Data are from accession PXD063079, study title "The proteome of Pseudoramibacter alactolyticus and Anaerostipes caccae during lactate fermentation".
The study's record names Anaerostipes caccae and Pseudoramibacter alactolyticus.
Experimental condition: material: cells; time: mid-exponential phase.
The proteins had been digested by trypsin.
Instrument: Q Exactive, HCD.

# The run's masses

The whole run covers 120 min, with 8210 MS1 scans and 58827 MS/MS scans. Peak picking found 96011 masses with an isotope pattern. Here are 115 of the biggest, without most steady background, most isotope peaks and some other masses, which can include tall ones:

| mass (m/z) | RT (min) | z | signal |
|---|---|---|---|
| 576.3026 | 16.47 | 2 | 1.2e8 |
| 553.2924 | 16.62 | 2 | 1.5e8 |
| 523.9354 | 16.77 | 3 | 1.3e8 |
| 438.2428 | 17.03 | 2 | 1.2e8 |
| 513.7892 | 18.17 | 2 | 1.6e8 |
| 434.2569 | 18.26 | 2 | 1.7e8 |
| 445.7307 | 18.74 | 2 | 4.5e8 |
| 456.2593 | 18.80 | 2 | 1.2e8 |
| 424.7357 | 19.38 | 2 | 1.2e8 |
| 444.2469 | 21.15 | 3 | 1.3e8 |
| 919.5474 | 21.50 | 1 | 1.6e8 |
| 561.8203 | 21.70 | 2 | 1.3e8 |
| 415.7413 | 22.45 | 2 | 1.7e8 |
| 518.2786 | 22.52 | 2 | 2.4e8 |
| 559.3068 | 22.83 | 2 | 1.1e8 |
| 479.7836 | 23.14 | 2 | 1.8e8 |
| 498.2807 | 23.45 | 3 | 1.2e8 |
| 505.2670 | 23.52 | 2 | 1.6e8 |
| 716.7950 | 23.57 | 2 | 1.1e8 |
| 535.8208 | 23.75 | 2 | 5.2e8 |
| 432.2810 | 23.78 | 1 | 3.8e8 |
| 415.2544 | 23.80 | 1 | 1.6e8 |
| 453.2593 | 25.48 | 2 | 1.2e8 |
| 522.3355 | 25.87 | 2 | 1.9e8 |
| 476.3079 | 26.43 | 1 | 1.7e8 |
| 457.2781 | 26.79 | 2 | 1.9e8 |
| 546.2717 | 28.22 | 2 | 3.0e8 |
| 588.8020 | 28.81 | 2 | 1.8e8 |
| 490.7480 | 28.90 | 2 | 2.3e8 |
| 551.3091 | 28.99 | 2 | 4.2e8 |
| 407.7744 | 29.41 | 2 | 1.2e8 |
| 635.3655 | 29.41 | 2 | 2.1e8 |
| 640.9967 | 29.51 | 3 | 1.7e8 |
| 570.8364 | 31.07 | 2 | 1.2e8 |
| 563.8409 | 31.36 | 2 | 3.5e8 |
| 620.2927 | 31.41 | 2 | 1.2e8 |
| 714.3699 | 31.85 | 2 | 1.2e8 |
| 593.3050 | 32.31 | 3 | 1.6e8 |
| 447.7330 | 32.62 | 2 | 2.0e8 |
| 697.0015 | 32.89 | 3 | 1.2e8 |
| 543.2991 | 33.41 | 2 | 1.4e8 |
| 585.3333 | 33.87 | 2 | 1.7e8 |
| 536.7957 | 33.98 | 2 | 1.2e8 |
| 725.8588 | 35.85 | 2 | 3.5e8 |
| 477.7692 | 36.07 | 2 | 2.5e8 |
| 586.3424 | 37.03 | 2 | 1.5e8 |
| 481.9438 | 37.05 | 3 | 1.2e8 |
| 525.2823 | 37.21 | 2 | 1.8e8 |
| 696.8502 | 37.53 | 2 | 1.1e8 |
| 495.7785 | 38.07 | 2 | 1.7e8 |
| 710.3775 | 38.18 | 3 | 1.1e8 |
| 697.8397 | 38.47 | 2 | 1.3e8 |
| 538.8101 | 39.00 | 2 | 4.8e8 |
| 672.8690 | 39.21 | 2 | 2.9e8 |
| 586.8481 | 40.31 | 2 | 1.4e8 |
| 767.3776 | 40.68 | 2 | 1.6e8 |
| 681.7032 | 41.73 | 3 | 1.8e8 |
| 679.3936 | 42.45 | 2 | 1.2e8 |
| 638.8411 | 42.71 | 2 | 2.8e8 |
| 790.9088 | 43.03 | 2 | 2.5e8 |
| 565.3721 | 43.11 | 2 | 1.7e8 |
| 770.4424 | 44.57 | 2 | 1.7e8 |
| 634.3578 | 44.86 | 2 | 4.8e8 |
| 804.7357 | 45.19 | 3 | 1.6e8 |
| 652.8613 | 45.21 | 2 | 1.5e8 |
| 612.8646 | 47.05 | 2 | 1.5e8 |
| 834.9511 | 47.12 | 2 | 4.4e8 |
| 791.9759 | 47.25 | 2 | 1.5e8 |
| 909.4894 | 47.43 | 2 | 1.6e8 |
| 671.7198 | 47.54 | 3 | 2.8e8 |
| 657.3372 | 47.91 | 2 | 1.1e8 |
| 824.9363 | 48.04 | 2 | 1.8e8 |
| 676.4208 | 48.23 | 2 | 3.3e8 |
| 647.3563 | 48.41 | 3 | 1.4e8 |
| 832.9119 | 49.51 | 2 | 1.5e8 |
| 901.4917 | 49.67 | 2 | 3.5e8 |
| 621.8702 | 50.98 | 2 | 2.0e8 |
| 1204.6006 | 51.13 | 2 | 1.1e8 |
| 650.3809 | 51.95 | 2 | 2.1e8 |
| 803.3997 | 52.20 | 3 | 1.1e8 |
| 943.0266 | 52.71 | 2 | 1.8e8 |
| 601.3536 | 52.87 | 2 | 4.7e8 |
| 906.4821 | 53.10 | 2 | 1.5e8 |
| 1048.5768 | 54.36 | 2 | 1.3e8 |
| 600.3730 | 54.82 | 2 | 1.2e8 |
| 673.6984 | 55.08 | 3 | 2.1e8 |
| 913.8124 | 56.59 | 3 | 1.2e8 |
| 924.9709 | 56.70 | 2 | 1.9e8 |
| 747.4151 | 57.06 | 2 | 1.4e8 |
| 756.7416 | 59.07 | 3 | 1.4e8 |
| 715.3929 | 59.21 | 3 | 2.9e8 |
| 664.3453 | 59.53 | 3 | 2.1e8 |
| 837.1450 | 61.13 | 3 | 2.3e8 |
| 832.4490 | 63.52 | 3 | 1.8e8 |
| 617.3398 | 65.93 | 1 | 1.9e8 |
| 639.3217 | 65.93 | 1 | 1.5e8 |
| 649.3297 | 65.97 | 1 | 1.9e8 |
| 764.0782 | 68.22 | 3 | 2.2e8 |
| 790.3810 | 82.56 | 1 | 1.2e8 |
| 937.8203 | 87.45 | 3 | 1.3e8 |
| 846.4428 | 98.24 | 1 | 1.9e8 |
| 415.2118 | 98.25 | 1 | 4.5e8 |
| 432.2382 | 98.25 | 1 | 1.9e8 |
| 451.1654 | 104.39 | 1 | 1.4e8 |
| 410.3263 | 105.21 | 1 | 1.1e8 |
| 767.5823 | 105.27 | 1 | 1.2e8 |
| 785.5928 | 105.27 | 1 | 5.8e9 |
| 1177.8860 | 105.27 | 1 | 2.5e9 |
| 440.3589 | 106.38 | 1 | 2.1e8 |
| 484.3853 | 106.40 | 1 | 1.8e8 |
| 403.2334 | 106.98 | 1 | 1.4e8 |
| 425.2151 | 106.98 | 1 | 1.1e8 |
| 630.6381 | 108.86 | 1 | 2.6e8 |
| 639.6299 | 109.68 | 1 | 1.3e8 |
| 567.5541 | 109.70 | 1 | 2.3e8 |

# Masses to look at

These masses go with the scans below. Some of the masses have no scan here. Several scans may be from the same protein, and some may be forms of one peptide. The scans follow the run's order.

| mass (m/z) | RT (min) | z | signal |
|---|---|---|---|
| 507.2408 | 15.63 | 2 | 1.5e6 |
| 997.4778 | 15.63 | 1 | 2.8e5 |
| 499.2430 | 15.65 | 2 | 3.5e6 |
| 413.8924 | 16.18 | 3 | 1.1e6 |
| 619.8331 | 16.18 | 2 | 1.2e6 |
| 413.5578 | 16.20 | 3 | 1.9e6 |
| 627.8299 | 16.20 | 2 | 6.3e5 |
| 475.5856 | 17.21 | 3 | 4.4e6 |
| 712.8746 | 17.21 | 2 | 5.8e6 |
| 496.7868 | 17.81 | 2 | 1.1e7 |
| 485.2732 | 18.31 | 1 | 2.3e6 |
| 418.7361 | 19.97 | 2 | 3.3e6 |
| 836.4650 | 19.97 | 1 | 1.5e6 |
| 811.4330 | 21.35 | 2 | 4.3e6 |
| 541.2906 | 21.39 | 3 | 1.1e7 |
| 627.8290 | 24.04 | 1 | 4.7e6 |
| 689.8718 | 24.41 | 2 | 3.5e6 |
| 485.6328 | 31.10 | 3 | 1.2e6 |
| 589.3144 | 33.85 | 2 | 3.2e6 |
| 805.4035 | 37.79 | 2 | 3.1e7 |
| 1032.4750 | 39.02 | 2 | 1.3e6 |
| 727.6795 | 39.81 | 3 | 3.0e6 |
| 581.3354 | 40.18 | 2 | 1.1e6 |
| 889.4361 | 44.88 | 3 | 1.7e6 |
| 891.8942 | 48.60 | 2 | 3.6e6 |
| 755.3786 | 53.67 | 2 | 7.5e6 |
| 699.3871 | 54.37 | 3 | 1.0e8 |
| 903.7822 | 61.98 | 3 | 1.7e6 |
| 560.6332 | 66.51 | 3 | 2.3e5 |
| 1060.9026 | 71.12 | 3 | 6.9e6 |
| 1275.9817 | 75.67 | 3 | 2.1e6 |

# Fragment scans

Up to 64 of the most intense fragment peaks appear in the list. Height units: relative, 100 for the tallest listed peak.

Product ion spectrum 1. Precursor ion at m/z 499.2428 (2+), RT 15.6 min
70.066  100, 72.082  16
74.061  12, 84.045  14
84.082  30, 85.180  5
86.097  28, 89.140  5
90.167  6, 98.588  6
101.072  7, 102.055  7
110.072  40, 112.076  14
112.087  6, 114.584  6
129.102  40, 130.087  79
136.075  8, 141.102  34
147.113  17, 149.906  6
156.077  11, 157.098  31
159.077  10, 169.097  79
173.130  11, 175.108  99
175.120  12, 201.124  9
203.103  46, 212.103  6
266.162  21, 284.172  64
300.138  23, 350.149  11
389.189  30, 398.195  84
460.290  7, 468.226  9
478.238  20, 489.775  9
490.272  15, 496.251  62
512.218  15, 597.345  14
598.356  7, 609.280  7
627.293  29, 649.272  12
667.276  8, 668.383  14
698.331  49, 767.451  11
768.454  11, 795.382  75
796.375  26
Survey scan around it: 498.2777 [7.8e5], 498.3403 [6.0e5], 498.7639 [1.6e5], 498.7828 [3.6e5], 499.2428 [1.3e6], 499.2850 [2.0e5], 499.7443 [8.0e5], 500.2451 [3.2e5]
Match: TTPAMPDHK
Probability: 99%
Lower-ranked matches: none
Source protein: Acetate kinase (ackA, B0M9X0, Anaerostipes caccae)
Peak assignments:
imm. P	70.066
a1	74.061
imm. K-NH3	84.082
imm. H	110.072
y1-H2O	129.102
y1-NH3	130.087
internal PA-CO	141.102
y1	147.113
internal PA	169.097
a2	175.108
b2	203.103
y2-H2O	266.162
y2	284.172
internal PAM	300.138
internal PDH	350.149
y7-H2O++	389.189
y7++	398.195
y4-H2O	478.238
y4	496.251
internal PAMPD	512.218
y5-H2O	609.280
y5	627.293
y6	698.331
y7	795.382

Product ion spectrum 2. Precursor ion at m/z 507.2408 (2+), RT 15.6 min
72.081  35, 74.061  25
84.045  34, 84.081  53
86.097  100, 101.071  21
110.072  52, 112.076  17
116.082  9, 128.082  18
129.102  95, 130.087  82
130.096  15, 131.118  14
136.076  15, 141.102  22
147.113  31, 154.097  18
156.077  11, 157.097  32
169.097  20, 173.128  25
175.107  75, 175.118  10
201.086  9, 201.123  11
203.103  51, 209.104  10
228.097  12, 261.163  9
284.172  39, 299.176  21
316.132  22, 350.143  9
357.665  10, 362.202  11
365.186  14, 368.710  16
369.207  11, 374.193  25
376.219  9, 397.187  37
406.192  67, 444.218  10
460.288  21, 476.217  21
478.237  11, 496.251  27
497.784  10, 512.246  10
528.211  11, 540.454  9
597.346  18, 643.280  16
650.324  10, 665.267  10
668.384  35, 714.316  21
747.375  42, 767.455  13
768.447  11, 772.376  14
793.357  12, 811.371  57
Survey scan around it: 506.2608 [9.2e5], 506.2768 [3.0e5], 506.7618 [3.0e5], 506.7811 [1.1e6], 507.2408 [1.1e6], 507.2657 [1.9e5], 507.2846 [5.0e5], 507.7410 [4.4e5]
Relative to scan 1, the neutral mass is about 16.00 Da heavier. Shared peaks include scan 1's b2, y1, y2 and y4. Shifted by that mass, divided by the ion's charge: scan 1's y5 to 643.280, y7 to 811.371, y7++ to 406.192.
Match: TTPAM[Oxidation]PDHK
Probability: 99%
Lower-ranked matches: none
Source protein: Acetate kinase (ackA, B0M9X0, Anaerostipes caccae)
Peak assignments:
a1	74.061
imm. K-NH3	84.081
imm. H	110.072
y1-H2O	129.102
y1-NH3	130.087
y1	147.113
a2	175.107
b2	203.103
y2	284.172
internal PAM[Oxidation]	316.132
internal PDH	350.143
y6++	357.665
y7-CH4SO++	374.193
y7-H2O++	397.187
y7++	406.192
y4-H2O	478.237
y4	496.251
internal PAM[Oxidation]PD	528.211
y5	643.280
y6-CH4SO	650.324
internal PAM[Oxidation]PDH	665.267
y7-CH4SO	747.375
y7	811.371

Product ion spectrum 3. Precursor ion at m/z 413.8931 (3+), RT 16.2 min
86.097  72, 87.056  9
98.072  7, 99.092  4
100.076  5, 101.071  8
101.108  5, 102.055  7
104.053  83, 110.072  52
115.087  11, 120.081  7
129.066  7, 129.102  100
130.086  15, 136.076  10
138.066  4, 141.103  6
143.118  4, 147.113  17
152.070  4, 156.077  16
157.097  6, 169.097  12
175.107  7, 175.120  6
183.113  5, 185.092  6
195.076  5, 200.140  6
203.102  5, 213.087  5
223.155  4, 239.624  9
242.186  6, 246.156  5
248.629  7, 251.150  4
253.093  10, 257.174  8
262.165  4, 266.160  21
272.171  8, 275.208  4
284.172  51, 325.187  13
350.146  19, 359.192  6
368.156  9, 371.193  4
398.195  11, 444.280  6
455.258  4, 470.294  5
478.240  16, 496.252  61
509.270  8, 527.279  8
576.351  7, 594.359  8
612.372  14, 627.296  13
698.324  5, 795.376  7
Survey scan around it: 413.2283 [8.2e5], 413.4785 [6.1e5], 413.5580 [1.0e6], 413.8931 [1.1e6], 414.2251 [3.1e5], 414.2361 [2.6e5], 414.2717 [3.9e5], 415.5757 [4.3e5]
Match: IKTTPAMPDHK selected as M+1
Probability: 99%
Lower-ranked matches: none
Source protein: Acetate kinase (ackA, B0M9X0, Anaerostipes caccae)
Peak assignments:
imm. L/I	86.097
imm. K	101.108
imm. M	104.053
imm. H	110.072
y1-H2O	129.102
y1-NH3	130.086
internal PA-CO	141.103
y1	147.113
internal PA	169.097
internal TT-CO	175.107
internal PD-CO	185.092
internal TT	203.102
internal PD	213.087
y4-H2O++	239.624
b2	242.186
y4++	248.629
internal DH	253.093
b5-H2O++	262.165
y2-H2O	266.160
y2	284.172
internal PDH	350.146
internal TTPA	371.193
y7++	398.195
b4	444.280
y4-H2O	478.240
y4	496.252
b6-H2O	594.359
b6	612.372
y5	627.296
y6	698.324
y7	795.376

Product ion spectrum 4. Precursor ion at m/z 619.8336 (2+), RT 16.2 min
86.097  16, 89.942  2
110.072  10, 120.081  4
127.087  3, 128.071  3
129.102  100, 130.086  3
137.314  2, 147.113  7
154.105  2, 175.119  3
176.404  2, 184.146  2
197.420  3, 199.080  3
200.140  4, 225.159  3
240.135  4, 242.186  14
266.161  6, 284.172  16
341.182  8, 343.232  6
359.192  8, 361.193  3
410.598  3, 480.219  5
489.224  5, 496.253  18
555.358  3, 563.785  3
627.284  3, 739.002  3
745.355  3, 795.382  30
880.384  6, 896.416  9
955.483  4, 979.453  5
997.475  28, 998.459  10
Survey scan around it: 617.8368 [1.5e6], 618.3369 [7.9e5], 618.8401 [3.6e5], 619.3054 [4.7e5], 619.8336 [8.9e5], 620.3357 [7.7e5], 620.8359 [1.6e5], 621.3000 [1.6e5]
Relative to scan 1, the neutral mass is about 241.18 Da heavier. Recurring here: scan 1's y1, y2, y4, y5 and y7.
Match: IKTTPAMPDHK
Probability: 99%
Lower-ranked matches: none
Source protein: Acetate kinase (ackA, B0M9X0, Anaerostipes caccae)
Peak assignments:
imm. L/I	86.097
imm. H	110.072
y1-H2O	129.102
y1-NH3	130.086
y1	147.113
b2-NH3	225.159
b2	242.186
y2-H2O	266.161
y2	284.172
b3	343.232
y4	496.253
y5	627.284
y7	795.382
y8	896.416
b9	955.483
y9-H2O	979.453
y9	997.475

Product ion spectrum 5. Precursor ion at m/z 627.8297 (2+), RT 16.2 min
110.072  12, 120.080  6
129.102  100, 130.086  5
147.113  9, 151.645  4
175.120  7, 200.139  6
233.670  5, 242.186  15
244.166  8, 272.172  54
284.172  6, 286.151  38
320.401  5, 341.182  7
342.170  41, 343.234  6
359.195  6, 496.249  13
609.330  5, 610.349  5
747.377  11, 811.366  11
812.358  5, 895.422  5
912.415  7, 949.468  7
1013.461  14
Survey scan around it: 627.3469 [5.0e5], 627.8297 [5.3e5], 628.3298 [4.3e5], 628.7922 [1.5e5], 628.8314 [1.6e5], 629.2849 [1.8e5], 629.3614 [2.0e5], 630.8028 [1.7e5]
Relative to scan 4, the neutral mass is about 15.99 Da heavier. Recurring here: that scan's b2, b3, y1, y2 and y4. Moved by the same mass: scan 4's y7 to 811.366, y8 to 912.415, y9 to 1013.461.
Match: IKTTPAM[Oxidation]PDHK
Probability: 99%
Lower-ranked matches: none
Source protein: Acetate kinase (ackA, B0M9X0, Anaerostipes caccae)
Peak assignments:
imm. H	110.072
y1-H2O	129.102
y1-NH3	130.086
y1	147.113
b2	242.186
y2	284.172
b3	343.234
y4	496.249
y7-CH4SO	747.377
y7	811.366
y8	912.415
y9-CH4SO	949.468
y9	1013.461

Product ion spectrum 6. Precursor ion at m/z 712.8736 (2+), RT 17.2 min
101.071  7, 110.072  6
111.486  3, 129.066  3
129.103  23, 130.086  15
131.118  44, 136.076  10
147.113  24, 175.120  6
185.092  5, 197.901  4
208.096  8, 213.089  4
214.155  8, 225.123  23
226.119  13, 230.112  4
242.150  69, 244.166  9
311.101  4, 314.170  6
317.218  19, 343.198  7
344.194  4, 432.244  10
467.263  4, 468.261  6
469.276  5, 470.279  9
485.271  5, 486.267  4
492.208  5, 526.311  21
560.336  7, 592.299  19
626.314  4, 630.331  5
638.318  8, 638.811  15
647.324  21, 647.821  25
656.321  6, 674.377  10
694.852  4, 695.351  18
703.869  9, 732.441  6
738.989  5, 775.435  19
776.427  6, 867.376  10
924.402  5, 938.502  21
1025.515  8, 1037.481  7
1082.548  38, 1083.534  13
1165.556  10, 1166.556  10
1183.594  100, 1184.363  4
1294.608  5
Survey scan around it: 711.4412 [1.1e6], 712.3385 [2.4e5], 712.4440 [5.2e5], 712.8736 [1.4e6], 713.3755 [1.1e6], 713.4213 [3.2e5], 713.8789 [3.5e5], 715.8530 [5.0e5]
Match: IQTGSYTNKDGIK
Probability: 99%
Lower-ranked matches: none
Source protein: Single-stranded DNA-binding protein (ANACAC_02159, B0MFR0, Anaerostipes caccae)
Peak assignments:
imm. Q	101.071
y1-H2O	129.103
y1-NH3	130.086
imm. Y	136.076
y1	147.113
a2	214.155
b2-NH3	225.123
internal QT	230.112
b2	242.150
y3	317.218
b3	343.198
internal TNK	344.194
y4	432.244
y5	560.336
y11++	592.299
y12-H2O++	647.324
y12-NH3++	647.821
y12++	656.321
y6	674.377
p-H2O++	703.869
y7	775.435
y8	938.502
y9	1025.515
y10	1082.548
b11	1165.556
y11-NH3	1166.556
y11	1183.594
y12-NH3	1294.608

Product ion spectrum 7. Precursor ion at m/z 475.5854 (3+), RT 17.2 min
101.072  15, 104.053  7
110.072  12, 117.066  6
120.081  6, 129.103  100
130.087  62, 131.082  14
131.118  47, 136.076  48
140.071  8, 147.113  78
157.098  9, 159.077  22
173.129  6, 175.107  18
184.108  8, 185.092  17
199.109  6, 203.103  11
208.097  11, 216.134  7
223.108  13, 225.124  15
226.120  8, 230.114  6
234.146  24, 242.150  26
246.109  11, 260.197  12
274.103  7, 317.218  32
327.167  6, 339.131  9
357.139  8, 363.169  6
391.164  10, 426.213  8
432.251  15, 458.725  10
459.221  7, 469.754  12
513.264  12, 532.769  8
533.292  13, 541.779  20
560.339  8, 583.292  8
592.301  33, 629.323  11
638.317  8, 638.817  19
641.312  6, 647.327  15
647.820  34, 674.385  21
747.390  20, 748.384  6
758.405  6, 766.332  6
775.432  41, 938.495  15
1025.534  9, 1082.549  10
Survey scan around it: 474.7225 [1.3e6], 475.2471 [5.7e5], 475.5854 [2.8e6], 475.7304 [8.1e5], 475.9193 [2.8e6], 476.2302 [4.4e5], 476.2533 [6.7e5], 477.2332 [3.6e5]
Same neutral mass as scan 6, at another charge and at about the same time. Shared peaks include that scan's y4, y5, y6, y7, y8, y9, y10 and y11++.
Match: IQTGSYTNKDGIK
Probability: 99%
Lower-ranked matches: none
Source protein: Single-stranded DNA-binding protein (ANACAC_02159, B0MFR0, Anaerostipes caccae)
Peak assignments:
imm. Q	101.072
y1-H2O	129.103
y1-NH3	130.087
internal TG-CO	131.082
imm. Y	136.076
y1	147.113
internal TG	159.077
b2-NH3	225.124
internal QT	230.114
b2	242.150
internal TGS	246.109
y2	260.197
y3	317.218
y4	432.251
internal TNKD	459.221
y8++	469.754
y9++	513.264
y10-H2O++	532.769
y10++	541.779
y5	560.339
y11-H2O++	583.292
y11++	592.301
y12-H2O++	647.327
y12-NH3++	647.820
y6	674.385
y7-NH3	758.405
y7	775.432
y8	938.495
y9	1025.534
y10	1082.549

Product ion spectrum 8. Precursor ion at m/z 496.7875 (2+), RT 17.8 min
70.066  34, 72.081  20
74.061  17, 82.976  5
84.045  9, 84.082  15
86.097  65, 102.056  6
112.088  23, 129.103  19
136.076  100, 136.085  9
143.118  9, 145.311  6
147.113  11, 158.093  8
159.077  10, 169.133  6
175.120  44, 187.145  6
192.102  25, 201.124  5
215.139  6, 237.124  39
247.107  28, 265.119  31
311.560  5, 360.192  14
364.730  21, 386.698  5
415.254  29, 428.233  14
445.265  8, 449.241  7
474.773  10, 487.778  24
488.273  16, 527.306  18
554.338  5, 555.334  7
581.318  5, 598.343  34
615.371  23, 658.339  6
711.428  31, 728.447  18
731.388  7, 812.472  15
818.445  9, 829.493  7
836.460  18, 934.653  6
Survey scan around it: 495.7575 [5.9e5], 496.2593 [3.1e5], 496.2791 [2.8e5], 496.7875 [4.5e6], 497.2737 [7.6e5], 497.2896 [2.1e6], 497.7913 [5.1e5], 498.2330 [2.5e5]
Match: YTLAVNRR
Probability: 99%
Lower-ranked matches: none
Source protein: Single-stranded DNA-binding protein (ANACAC_02159, B0MFR0, Anaerostipes caccae)
Peak assignments:
imm. V	72.081
imm. T	74.061
imm. L/I	86.097
imm. R-NH3	112.088
imm. Y	136.076
y1-NH3	158.093
y1	175.120
internal TL-CO	187.145
internal TL	215.139
a2	237.124
b2-H2O	247.107
b2	265.119
b3-H2O	360.192
y6++	364.730
y7++	415.254
y3-NH3	428.233
y3	445.265
b4	449.241
p-H2O++	487.778
p-NH3++	488.273
y4-NH3	527.306
y5-NH3	598.343
y5	615.371
y6-NH3	711.428
y6	728.447
y7-NH3	812.472
b7	818.445
y7	829.493

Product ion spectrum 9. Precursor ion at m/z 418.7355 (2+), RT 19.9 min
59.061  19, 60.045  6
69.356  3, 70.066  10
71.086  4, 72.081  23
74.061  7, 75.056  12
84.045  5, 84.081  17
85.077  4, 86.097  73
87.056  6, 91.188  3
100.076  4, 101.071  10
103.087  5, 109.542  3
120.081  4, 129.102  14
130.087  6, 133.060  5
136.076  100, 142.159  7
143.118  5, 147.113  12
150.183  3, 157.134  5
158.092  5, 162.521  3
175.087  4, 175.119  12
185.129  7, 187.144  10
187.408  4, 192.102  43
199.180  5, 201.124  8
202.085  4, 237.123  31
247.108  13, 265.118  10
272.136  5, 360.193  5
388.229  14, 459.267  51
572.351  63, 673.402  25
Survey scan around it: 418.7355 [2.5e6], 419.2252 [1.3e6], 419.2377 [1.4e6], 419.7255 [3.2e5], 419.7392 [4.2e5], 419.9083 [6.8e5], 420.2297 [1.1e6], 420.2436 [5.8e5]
Relative to scan 8, this peptide measures about 156.10 Da lighter. The peaks in common include scan 8's b2 and y1. Shifted by that mass: that scan's y5 to 459.267 (y4 here), y6 to 572.351 (y5 here), y7 to 673.402 (y6 here).
Match: YTLAVNR
Probability: 99%
Lower-ranked matches: none
Source protein: Single-stranded DNA-binding protein (ANACAC_02159, B0MFR0, Anaerostipes caccae)
Peak assignments:
imm. V	72.081
imm. T	74.061
imm. L/I	86.097
imm. N	87.056
imm. Y	136.076
internal LA-CO	157.134
y1-NH3	158.092
y1	175.119
internal LA	185.129
a2	237.123
b2-H2O	247.108
b2	265.118
y2-NH3	272.136
b3-H2O	360.193
y3	388.229
y4	459.267
y5	572.351
y6	673.402

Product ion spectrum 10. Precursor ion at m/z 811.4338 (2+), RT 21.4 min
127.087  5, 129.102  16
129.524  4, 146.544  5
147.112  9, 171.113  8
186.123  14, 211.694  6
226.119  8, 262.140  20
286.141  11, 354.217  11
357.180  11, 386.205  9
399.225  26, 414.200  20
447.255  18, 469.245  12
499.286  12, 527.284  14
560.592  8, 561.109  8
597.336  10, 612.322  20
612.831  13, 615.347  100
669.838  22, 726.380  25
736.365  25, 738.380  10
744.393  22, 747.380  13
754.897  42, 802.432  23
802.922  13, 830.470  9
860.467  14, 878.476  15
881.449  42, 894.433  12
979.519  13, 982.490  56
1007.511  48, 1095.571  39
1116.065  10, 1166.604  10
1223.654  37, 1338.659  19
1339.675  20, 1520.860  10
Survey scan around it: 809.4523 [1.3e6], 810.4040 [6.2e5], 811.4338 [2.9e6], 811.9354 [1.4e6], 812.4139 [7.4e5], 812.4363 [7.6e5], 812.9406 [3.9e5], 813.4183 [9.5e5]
Match: IGIDGALTHEPAGKDK
Probability: 99%
Lower-ranked matches: none
Source protein: Acetate kinase (ackA, B0M9X0, Anaerostipes caccae)
Peak assignments:
y1-H2O	129.102
y1	147.112
b2	171.113
internal GK	186.123
internal PAG	226.119
y2	262.140
internal GID	286.141
internal PAGK	354.217
internal IDGA	357.180
b4	399.225
y4	447.255
internal PAGKD	469.245
a6	499.286
b6	527.284
y6-H2O	597.336
y12++	612.322
y6	615.347
y13++	669.838
y14++	726.380
b15++	738.380
y7	744.393
y15++	754.897
p-H2O++	802.432
p-NH3++	802.922
b9-H2O	860.467
b9	878.476
y8	881.449
a10	979.519
y9	982.490
b10	1007.511
y10	1095.571
y11	1166.604
y12	1223.654
y13	1338.659

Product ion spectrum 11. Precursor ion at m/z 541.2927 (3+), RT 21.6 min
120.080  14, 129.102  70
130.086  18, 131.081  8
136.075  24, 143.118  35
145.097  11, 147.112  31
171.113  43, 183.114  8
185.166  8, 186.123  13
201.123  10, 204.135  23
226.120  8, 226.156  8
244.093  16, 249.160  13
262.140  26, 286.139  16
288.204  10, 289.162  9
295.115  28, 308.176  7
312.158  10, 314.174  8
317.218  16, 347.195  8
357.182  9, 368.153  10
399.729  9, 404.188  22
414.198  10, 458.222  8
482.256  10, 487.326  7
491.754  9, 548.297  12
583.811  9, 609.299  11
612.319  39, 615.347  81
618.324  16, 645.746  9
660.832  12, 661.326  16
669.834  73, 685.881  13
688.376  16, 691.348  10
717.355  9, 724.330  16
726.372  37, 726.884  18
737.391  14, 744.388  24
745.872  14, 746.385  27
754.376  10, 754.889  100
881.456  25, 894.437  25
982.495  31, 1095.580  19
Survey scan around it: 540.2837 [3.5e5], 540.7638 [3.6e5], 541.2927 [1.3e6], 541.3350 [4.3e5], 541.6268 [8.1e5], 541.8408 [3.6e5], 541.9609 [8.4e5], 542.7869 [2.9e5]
The same neutral mass as scan 10, at another charge and at about the same time. Recurring here: that scan's y7, y8, y9, y10, y12++, y13++, y14++ and y15++.
Match: IGIDGALTHEPAGKDK
Probability: 99%
Lower-ranked matches: none
Source protein: Acetate kinase (ackA, B0M9X0, Anaerostipes caccae)
Peak assignments:
y1-H2O	129.102
y1-NH3	130.086
a2	143.118
y1	147.112
b2	171.113
internal GK	186.123
internal PAG	226.120
internal DGA	244.093
y2	262.140
internal GID	286.139
y6++	308.176
y9++	491.754
y10++	548.297
y11++	583.811
y12++	612.319
y6	615.347
y13-H2O++	660.832
y13-NH3++	661.326
y13++	669.834
y14++	726.372
y7	744.388
y15-H2O++	745.872
y15-NH3++	746.385
y15++	754.889
y8	881.456
y9	982.495
y10	1095.580

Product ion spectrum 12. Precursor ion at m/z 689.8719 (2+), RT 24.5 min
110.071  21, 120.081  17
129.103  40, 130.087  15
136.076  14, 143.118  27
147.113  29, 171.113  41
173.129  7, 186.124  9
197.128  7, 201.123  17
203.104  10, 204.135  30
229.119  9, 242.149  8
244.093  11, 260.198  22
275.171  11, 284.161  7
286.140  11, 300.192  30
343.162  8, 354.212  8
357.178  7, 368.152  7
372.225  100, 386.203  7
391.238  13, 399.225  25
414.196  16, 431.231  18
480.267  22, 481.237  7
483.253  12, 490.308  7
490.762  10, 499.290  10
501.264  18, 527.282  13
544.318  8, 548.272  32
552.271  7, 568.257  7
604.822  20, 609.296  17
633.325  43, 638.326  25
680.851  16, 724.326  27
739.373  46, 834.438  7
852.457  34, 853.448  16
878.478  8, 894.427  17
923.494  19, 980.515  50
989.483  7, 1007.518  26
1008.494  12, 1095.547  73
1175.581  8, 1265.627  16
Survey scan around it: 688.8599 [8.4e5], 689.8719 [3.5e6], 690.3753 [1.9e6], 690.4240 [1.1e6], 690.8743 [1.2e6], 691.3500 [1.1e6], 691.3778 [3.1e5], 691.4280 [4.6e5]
Against scan 10, the neutral mass is about 243.12 Da lighter. The peaks in common include scan 10's b2, b4, b6, b9, b10 and y1. Shifted by that mass: scan 10's y4 to 204.135 (y2 here), y6 to 372.225 (y4 here), y7 to 501.264 (y5 here), y8 to 638.326 (y6 here), y9 to 739.373 (y7 here).
Match: IGIDGALTHEPAGK
Probability: 99%
Lower-ranked matches: none
Source protein: Acetate kinase (ackA, B0M9X0, Anaerostipes caccae)
Peak assignments:
imm. H	110.071
y1-H2O	129.103
y1-NH3	130.087
a2	143.118
y1	147.113
b2	171.113
y2-H2O	186.124
internal ID-CO	201.123
y2	204.135
internal ID	229.119
internal GAL	242.149
internal DGA	244.093
y3	275.171
internal GID	286.140
internal GIDG	343.162
y4-H2O	354.212
internal IDGA	357.178
y4	372.225
b4	399.225
internal LTHE	481.237
y5-H2O	483.253
y10++	490.762
a6	499.290
y5	501.264
b6	527.282
y11++	548.272
y12++	604.822
y13++	633.325
y6	638.326
y7	739.373
y8-H2O	834.438
y8	852.457
b9	878.478
y9	923.494
y10	980.515
b10	1007.518
y11	1095.547

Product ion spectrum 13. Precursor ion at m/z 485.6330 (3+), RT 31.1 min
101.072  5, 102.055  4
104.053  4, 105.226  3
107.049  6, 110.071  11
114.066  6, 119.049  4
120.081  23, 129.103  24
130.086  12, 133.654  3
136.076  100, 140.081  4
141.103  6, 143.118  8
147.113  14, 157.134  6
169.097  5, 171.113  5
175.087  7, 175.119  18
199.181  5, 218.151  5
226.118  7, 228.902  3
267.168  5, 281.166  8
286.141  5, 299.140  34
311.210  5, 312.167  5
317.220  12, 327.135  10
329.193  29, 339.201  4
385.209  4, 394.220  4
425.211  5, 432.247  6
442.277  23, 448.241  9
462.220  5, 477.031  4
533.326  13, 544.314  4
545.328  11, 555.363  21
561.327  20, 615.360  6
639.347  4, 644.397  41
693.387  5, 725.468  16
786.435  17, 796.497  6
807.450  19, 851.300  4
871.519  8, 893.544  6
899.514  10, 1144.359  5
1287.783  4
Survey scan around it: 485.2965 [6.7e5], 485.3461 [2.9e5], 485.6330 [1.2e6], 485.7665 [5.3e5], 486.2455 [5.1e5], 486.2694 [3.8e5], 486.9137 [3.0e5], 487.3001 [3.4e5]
Match: RPHGIPAGLILPGR selected as M+1
Probability: 99%
Lower-ranked matches: none
Source protein: Uncharacterized protein (ANACAC_00092, B0M9C9, Anaerostipes caccae)
Peak assignments:
imm. H	110.071
y1	175.119
internal PAG	226.118
b5++	281.166
y3-NH3	312.167
y3	329.193
internal GIPA	339.201
b8-NH3++	385.209
y4	442.277
b4	448.241
a5	533.326
y5	555.363
b5	561.327
y7	725.468
b8	786.435
y8	796.497
a9	871.519
y9	893.544
b9	899.514

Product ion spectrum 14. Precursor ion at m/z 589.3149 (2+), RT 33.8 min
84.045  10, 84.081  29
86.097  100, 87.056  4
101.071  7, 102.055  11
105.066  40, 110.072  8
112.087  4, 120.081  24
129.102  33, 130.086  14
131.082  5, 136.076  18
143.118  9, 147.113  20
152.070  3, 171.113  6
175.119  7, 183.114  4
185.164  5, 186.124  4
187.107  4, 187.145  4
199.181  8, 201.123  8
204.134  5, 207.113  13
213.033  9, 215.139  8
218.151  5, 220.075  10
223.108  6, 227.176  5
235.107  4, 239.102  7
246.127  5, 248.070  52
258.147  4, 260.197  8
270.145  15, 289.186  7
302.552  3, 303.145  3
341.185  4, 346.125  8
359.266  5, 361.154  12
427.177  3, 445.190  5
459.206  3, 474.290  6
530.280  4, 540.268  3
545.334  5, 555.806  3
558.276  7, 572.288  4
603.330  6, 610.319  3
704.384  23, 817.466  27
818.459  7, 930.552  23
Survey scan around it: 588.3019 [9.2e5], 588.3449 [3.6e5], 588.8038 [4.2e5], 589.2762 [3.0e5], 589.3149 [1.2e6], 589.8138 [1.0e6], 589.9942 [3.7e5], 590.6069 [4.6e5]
Match: SC[Carbamidomethyl]IITEDVLK
Probability: 90%
Lower-ranked matches: none
Source protein: Acetate kinase (ackA, B0M9X0, Anaerostipes caccae)
Peak assignments:
imm. E-H2O	84.045
imm. K-NH3	84.081
imm. L/I	86.097
imm. E	102.055
y1-H2O	129.102
y1-NH3	130.086
y1	147.113
internal IT-CO	187.145
internal II-CO	199.181
internal IT	215.139
a2	220.075
internal II	227.176
b2	248.070
y2	260.197
internal TED	346.125
y3	359.266
b3	361.154
internal TEDV	445.190
internal ITED	459.206
y4	474.290
y5	603.330
y6	704.384
y7	817.466
y8	930.552

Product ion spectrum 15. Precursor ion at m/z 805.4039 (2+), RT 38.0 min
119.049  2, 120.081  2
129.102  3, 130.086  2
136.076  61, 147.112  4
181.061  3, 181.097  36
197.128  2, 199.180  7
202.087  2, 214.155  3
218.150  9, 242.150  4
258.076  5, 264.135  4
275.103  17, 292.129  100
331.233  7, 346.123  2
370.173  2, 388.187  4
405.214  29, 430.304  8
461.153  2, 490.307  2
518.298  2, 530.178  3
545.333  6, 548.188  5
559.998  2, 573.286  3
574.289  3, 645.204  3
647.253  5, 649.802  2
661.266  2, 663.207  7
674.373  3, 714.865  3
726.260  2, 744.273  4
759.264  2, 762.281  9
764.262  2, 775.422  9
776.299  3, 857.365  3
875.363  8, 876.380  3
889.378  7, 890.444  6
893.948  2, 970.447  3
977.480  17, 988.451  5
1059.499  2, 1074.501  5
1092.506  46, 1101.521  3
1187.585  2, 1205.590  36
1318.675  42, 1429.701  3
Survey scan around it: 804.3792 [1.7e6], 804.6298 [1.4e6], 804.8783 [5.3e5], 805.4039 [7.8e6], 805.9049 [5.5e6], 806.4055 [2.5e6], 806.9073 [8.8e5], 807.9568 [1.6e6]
Match: YQLIDSDTEDVLAK
Probability: 99%
Lower-ranked matches: none
Source protein: Acetate kinase (ackA, B0M9X0, Anaerostipes caccae)
Peak assignments:
y1-H2O	129.102
y1-NH3	130.086
imm. Y	136.076
y1	147.112
internal QL-CO	214.155
y2	218.150
internal QL	242.150
a2	264.135
b2-NH3	275.103
b2	292.129
y3	331.233
internal DTE	346.123
b3-NH3	388.187
b3	405.214
y4	430.304
internal DTED	461.153
a4	490.307
b4	518.298
y5	545.333
y6	674.373
y13-H2O++	714.865
y7	775.422
y8	890.444
y9	977.480
y10-H2O	1074.501
y10	1092.506
y11-H2O	1187.585
y11	1205.590
y12	1318.675
y13-NH3	1429.701

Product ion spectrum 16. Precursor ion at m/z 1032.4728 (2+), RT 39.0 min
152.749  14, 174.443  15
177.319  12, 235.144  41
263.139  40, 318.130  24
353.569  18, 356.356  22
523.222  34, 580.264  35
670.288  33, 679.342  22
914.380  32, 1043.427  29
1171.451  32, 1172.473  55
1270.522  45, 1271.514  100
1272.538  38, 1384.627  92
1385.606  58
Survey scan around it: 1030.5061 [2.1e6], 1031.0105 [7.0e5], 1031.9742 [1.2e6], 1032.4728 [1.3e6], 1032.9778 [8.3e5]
Match: VYTTDVIVEEQDFC[Carbamidomethyl]ESK selected as M+2
Probability: 90%
Lower-ranked matches: none
Source protein: Single-stranded DNA-binding protein (ANACAC_02159, B0MFR0, Anaerostipes caccae)
Peak assignments:
a2	235.144
b2	263.139
internal TTD	318.130
y4	523.222
b5	580.264
y5	670.288
b6	679.342
y9	1171.451
y10	1270.522

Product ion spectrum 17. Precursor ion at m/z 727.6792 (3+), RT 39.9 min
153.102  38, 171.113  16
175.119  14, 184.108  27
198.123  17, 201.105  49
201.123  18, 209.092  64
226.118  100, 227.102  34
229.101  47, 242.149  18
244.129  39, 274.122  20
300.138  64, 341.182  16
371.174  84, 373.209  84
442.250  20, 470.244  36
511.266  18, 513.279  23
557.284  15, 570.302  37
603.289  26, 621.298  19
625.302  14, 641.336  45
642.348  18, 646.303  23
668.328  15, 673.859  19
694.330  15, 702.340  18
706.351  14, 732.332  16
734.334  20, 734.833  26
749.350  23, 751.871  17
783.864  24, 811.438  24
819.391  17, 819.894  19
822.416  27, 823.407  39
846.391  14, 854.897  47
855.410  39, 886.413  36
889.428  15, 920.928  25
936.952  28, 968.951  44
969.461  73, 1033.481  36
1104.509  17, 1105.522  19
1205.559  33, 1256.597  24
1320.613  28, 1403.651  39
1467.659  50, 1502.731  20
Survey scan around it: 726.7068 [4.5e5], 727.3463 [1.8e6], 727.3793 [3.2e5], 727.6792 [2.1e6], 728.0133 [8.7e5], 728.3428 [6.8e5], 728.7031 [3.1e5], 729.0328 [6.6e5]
Match: DKPMAAVFDTAFHQTM[Oxidation]PEK selected as M+1
Probability: 99%
Lower-ranked matches: none
Source protein: Acetate kinase (ackA, B0M9X0, Anaerostipes caccae)
Peak assignments:
b2-H2O	226.118
b2-NH3	227.102
internal AAV	242.149
b2	244.129
internal MAA	274.122
internal PMA	300.138
b3	341.182
internal PMAA	371.174
y3	373.209
internal PMAAV	470.244
y10++	603.289
y5	621.298
y17+++	646.303
y6-NH3	732.332
y12++	734.334
y12++ iso1	734.833
y6	749.350
y13-CH4SO++	751.871
y13++	783.864
y14++	819.391
y14++ iso1	819.894
y7-CH4SO	822.416
y15-NH3++	846.391
y15++	854.897
y7	886.413
y17-CH4SO++	936.952
y17++	968.951
y8	1033.481
y9	1104.509
y10	1205.559
y11-CH4SO	1256.597
y11	1320.613
y12	1467.659
y13-CH4SO	1502.731

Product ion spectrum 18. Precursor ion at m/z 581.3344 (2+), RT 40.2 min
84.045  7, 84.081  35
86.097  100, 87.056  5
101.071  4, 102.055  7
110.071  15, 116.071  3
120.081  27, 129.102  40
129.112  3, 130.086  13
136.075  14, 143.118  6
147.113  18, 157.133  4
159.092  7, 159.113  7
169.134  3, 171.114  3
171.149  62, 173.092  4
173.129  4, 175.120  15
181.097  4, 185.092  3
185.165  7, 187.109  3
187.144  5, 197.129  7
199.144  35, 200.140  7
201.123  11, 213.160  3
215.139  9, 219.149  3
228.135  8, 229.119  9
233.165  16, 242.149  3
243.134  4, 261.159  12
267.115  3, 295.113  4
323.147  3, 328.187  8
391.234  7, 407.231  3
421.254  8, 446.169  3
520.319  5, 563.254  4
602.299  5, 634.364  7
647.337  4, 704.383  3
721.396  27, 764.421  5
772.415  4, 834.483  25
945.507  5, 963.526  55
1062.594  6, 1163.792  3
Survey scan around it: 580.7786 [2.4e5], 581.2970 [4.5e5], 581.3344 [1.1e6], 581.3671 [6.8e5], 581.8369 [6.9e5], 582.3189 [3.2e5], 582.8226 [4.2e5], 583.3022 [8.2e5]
Match: VVELSNVFVR
Probability: 99%
Lower-ranked matches: none
Source protein: Uncharacterized protein (ANACAC_00092, B0M9C9, Anaerostipes caccae)
Peak assignments:
imm. E-H2O	84.045
imm. L/I	86.097
imm. N	87.056
imm. E	102.055
imm. F	120.081
imm. R	129.112
a2	171.149
internal LS-CO	173.129
y1	175.120
b2	199.144
internal LS	201.123
internal EL-CO	215.139
internal VE	229.119
internal EL	243.134
b3	328.187
y3	421.254
y4	520.319
y5	634.364
y6-NH3	704.383
y6	721.396
y7	834.483
y8-H2O	945.507
y8	963.526
y9	1062.594

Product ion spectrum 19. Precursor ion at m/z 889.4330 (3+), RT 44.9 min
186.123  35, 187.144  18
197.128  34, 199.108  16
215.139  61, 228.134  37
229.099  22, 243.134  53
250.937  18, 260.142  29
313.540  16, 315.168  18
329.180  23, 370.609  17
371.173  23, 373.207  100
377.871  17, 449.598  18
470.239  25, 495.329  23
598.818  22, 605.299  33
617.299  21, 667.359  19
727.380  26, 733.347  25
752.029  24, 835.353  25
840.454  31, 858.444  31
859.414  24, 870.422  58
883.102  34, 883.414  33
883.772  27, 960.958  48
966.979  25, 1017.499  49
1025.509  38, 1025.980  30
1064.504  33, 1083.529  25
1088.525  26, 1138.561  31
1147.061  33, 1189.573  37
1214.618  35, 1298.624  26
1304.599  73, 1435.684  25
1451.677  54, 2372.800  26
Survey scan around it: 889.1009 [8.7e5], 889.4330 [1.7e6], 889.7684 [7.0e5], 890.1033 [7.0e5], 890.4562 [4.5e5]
Match: ELMKDKPMAAVFDTAFHQTMPEK selected as M+1
Probability: 99%
Lower-ranked matches: none
Source protein: Acetate kinase (ackA, B0M9X0, Anaerostipes caccae)
Peak assignments:
a2	215.139
b2	243.134
internal MK	260.142
y3	373.207
b11-H2O++	598.818
y5	605.299
b5	617.299
b6-H2O	727.380
y6	733.347
y7	870.422
p-H2O+++	883.102
p-NH3+++	883.414
y17++	960.958
b17++	966.979
y8	1017.499
y9	1088.525
b20++	1147.061
y10	1189.573
b11	1214.618
y11	1304.599
y12	1451.677

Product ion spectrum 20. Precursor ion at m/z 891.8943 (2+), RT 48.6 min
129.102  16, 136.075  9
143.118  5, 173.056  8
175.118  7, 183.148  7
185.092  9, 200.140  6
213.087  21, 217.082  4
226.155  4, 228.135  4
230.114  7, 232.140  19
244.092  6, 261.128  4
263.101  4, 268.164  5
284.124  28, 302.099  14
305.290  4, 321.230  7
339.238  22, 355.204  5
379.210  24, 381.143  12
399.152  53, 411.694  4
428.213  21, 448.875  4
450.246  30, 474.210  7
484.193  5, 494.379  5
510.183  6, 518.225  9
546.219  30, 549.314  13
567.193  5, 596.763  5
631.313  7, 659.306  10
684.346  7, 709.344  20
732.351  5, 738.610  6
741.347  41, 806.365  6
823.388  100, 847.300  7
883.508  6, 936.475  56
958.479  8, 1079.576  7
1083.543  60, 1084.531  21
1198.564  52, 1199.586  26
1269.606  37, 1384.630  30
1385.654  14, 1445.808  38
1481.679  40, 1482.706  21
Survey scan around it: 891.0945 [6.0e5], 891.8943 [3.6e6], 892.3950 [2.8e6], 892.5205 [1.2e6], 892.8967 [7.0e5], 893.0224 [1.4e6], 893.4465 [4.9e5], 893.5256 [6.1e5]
Match: DGEPDADFINC[Carbamidomethyl]VAFGR
Probability: 99%
Lower-ranked matches: none
Source protein: Single-stranded DNA-binding protein (ANACAC_02159, B0MFR0, Anaerostipes caccae)
Peak assignments:
b2	173.056
y1	175.118
internal PD-CO	185.092
internal IN-CO	200.140
internal PD	213.087
internal IN	228.135
y2	232.140
internal DF	263.101
internal GEP	284.124
b3	302.099
y3	379.210
b4-H2O	381.143
b4	399.152
y4	450.246
internal PDADF	546.219
y5	549.314
internal PDADFI	659.306
y6	709.344
y13++	741.347
y7-NH3	806.365
y7	823.388
b8	847.300
y8	936.475
y9	1083.543
y10	1198.564
y11	1269.606
y12	1384.630
y13	1481.679

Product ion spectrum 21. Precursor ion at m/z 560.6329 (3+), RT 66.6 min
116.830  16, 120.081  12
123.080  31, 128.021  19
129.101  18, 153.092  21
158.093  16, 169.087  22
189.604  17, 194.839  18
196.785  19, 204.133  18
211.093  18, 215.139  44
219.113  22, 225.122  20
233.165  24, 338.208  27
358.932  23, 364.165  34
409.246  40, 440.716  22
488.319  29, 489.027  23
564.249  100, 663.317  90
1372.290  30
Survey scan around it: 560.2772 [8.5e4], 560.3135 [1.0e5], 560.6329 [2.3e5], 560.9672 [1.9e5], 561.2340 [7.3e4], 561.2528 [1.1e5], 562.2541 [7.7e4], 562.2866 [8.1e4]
Match: no reliable match

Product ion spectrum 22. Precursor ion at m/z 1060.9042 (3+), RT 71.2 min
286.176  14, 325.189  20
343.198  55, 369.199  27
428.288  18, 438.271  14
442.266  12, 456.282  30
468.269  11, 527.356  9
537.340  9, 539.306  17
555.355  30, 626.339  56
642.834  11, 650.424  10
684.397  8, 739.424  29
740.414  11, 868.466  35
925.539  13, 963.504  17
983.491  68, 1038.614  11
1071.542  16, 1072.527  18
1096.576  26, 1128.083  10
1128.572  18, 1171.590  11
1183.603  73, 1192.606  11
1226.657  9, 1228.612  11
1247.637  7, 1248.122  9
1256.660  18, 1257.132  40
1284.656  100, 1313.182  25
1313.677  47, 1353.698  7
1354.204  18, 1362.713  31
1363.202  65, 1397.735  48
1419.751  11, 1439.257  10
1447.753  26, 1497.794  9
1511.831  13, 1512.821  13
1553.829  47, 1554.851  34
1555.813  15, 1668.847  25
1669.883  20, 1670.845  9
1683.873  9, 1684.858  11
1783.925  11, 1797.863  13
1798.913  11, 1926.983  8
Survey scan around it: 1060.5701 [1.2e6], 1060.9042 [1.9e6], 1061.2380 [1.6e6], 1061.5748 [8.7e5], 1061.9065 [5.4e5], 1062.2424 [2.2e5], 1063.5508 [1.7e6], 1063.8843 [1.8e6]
Match: TAIGIVLEQLTDKEN[Deamidated]GVITSLDEISAVGHR selected as M+1
Probability: 90%
Lower-ranked matches: none
Source protein: Acetate kinase (ackA, B0M9X0, Anaerostipes caccae)
Peak assignments:
b3	286.176
b4-H2O	325.189
b4	343.198
y3	369.199
a5	428.288
b5-H2O	438.271
b5	456.282
y4	468.269
a6	527.356
b6-H2O	537.340
y5	539.306
b6	555.355
y6	626.339
y12++	642.834
b7-H2O	650.424
y7	739.424
y8	868.466
b9	925.539
y18++	963.504
y9	983.491
b10	1038.614
y20++	1071.542
y10	1096.576
y21++	1128.083
y11	1183.603
y23-H2O++	1247.637
y23-NH3++	1248.122
y12	1284.656
y24++	1313.182
y24++ iso1	1313.677
y25-H2O++	1353.698
y25-NH3++	1354.204
y25++	1362.713
y13	1397.735
y27-NH3++	1439.257
y27++	1447.753
b14	1511.831
b14 iso1	1512.821
y15	1553.829
y16	1668.847
b16	1683.873

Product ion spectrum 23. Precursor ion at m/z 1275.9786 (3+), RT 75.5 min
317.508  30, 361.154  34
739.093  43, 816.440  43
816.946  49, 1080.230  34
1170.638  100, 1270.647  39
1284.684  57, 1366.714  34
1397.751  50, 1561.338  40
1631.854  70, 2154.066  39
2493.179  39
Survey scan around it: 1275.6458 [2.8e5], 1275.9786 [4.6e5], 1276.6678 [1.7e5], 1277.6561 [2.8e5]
Match: SC[Carbamidomethyl]IITEDVLKEIEAC[Carbamidomethyl]N[Deamidated]VFAPLHNPAALIGIEAC[Carbamidomethyl]R selected as M+1
Probability: 35%
Lower-ranked matches: SC[Carbamidomethyl]IITEDVLKEIEAC[Carbamidomethyl]NVFAPLHNPAALIGIEAC[Carbamidomethyl]R selected as M+2 (25%); something else (40%)
Deamidation and a 13C precursor both add about 1 Da.
Source protein: Acetate kinase (ackA, B0M9X0, Anaerostipes caccae), if the peptide is right
Peak assignments, taking the likeliest candidate:
b3	361.154
y15++	816.440
y15++ iso1	816.946
y11	1170.638
b11-H2O	1270.647
y12	1284.684
y15	1631.854

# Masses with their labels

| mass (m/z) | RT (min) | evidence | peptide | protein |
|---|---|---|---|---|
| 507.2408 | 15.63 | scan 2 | TTPAM[Oxidation]PDHK | ackA |
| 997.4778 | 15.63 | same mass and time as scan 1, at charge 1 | TTPAMPDHK | ackA |
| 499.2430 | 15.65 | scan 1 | TTPAMPDHK | ackA |
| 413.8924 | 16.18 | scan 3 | IKTTPAMPDHK selected as M+1 | ackA |
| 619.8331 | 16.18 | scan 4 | IKTTPAMPDHK | ackA |
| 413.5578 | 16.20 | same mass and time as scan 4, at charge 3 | IKTTPAMPDHK | ackA |
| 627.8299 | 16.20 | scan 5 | IKTTPAM[Oxidation]PDHK | ackA |
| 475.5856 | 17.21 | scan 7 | IQTGSYTNKDGIK | Single-stranded DNA-binding protein (B0MFR0) |
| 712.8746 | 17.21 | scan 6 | IQTGSYTNKDGIK | Single-stranded DNA-binding protein (B0MFR0) |
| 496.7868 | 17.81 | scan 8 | YTLAVNRR | Single-stranded DNA-binding protein (B0MFR0) |
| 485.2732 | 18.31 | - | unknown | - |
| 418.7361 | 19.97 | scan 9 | YTLAVNR | Single-stranded DNA-binding protein (B0MFR0) |
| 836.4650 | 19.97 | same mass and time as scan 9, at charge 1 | YTLAVNR | Single-stranded DNA-binding protein (B0MFR0) |
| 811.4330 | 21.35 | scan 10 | IGIDGALTHEPAGKDK | ackA |
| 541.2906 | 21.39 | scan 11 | IGIDGALTHEPAGKDK | ackA |
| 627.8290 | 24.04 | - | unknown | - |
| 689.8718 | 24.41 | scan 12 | IGIDGALTHEPAGK | ackA |
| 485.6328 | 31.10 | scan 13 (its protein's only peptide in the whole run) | RPHGIPAGLILPGR selected as M+1 | Uncharacterized protein (B0M9C9) (rests on one peptide) |
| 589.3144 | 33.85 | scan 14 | SC[Carbamidomethyl]IITEDVLK | ackA |
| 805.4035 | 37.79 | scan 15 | YQLIDSDTEDVLAK | ackA |
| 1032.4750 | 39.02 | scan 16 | VYTTDVIVEEQDFC[Carbamidomethyl]ESK selected as M+2 | Single-stranded DNA-binding protein (B0MFR0) |
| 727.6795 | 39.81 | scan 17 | DKPMAAVFDTAFHQTM[Oxidation]PEK selected as M+1 | ackA |
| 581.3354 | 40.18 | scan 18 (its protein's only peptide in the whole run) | VVELSNVFVR | Uncharacterized protein (B0M9C9) (rests on one peptide) |
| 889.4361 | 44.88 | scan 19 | ELMKDKPMAAVFDTAFHQTMPEK selected as M+1 | ackA |
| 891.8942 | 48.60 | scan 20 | DGEPDADFINC[Carbamidomethyl]VAFGR | Single-stranded DNA-binding protein (B0MFR0) |
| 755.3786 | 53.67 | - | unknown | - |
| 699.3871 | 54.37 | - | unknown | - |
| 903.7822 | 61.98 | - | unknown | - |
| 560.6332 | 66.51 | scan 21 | unknown | - |
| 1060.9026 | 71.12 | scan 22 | TAIGIVLEQLTDKEN[Deamidated]GVITSLDEISAVGHR selected as M+1 | ackA |
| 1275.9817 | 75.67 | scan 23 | SC[Carbamidomethyl]IITEDVLKEIEAC[Carbamidomethyl]N[Deamidated]VFAPLHNPAALIGIEAC[Carbamidomethyl]R selected as M+1 (only a guess) | ackA, if the peptide is right |

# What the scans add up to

- Scans 1, 2, 3, 4, 5, 10, 11, 12, 14, 15, 17, 19 and 22: 9 peptides of Acetate kinase (ackA, B0M9X0, Anaerostipes caccae). These scans cover residues 17-30, 36-92, 103-112 and 137-159 of its 399 residues. Scan 23 may belong here too.
- Scans 6, 7, 8, 9, 16 and 20: 5 peptides of Single-stranded DNA-binding protein (ANACAC_02159, B0MFR0, Anaerostipes caccae). These scans cover residues 30-37, 41-56 and 77-106 of its 150 residues.
- Scans 13 and 18: 2 peptides of Uncharacterized protein (ANACAC_00092, B0M9C9, Anaerostipes caccae). These scans cover residues 219-242 of its 318 residues.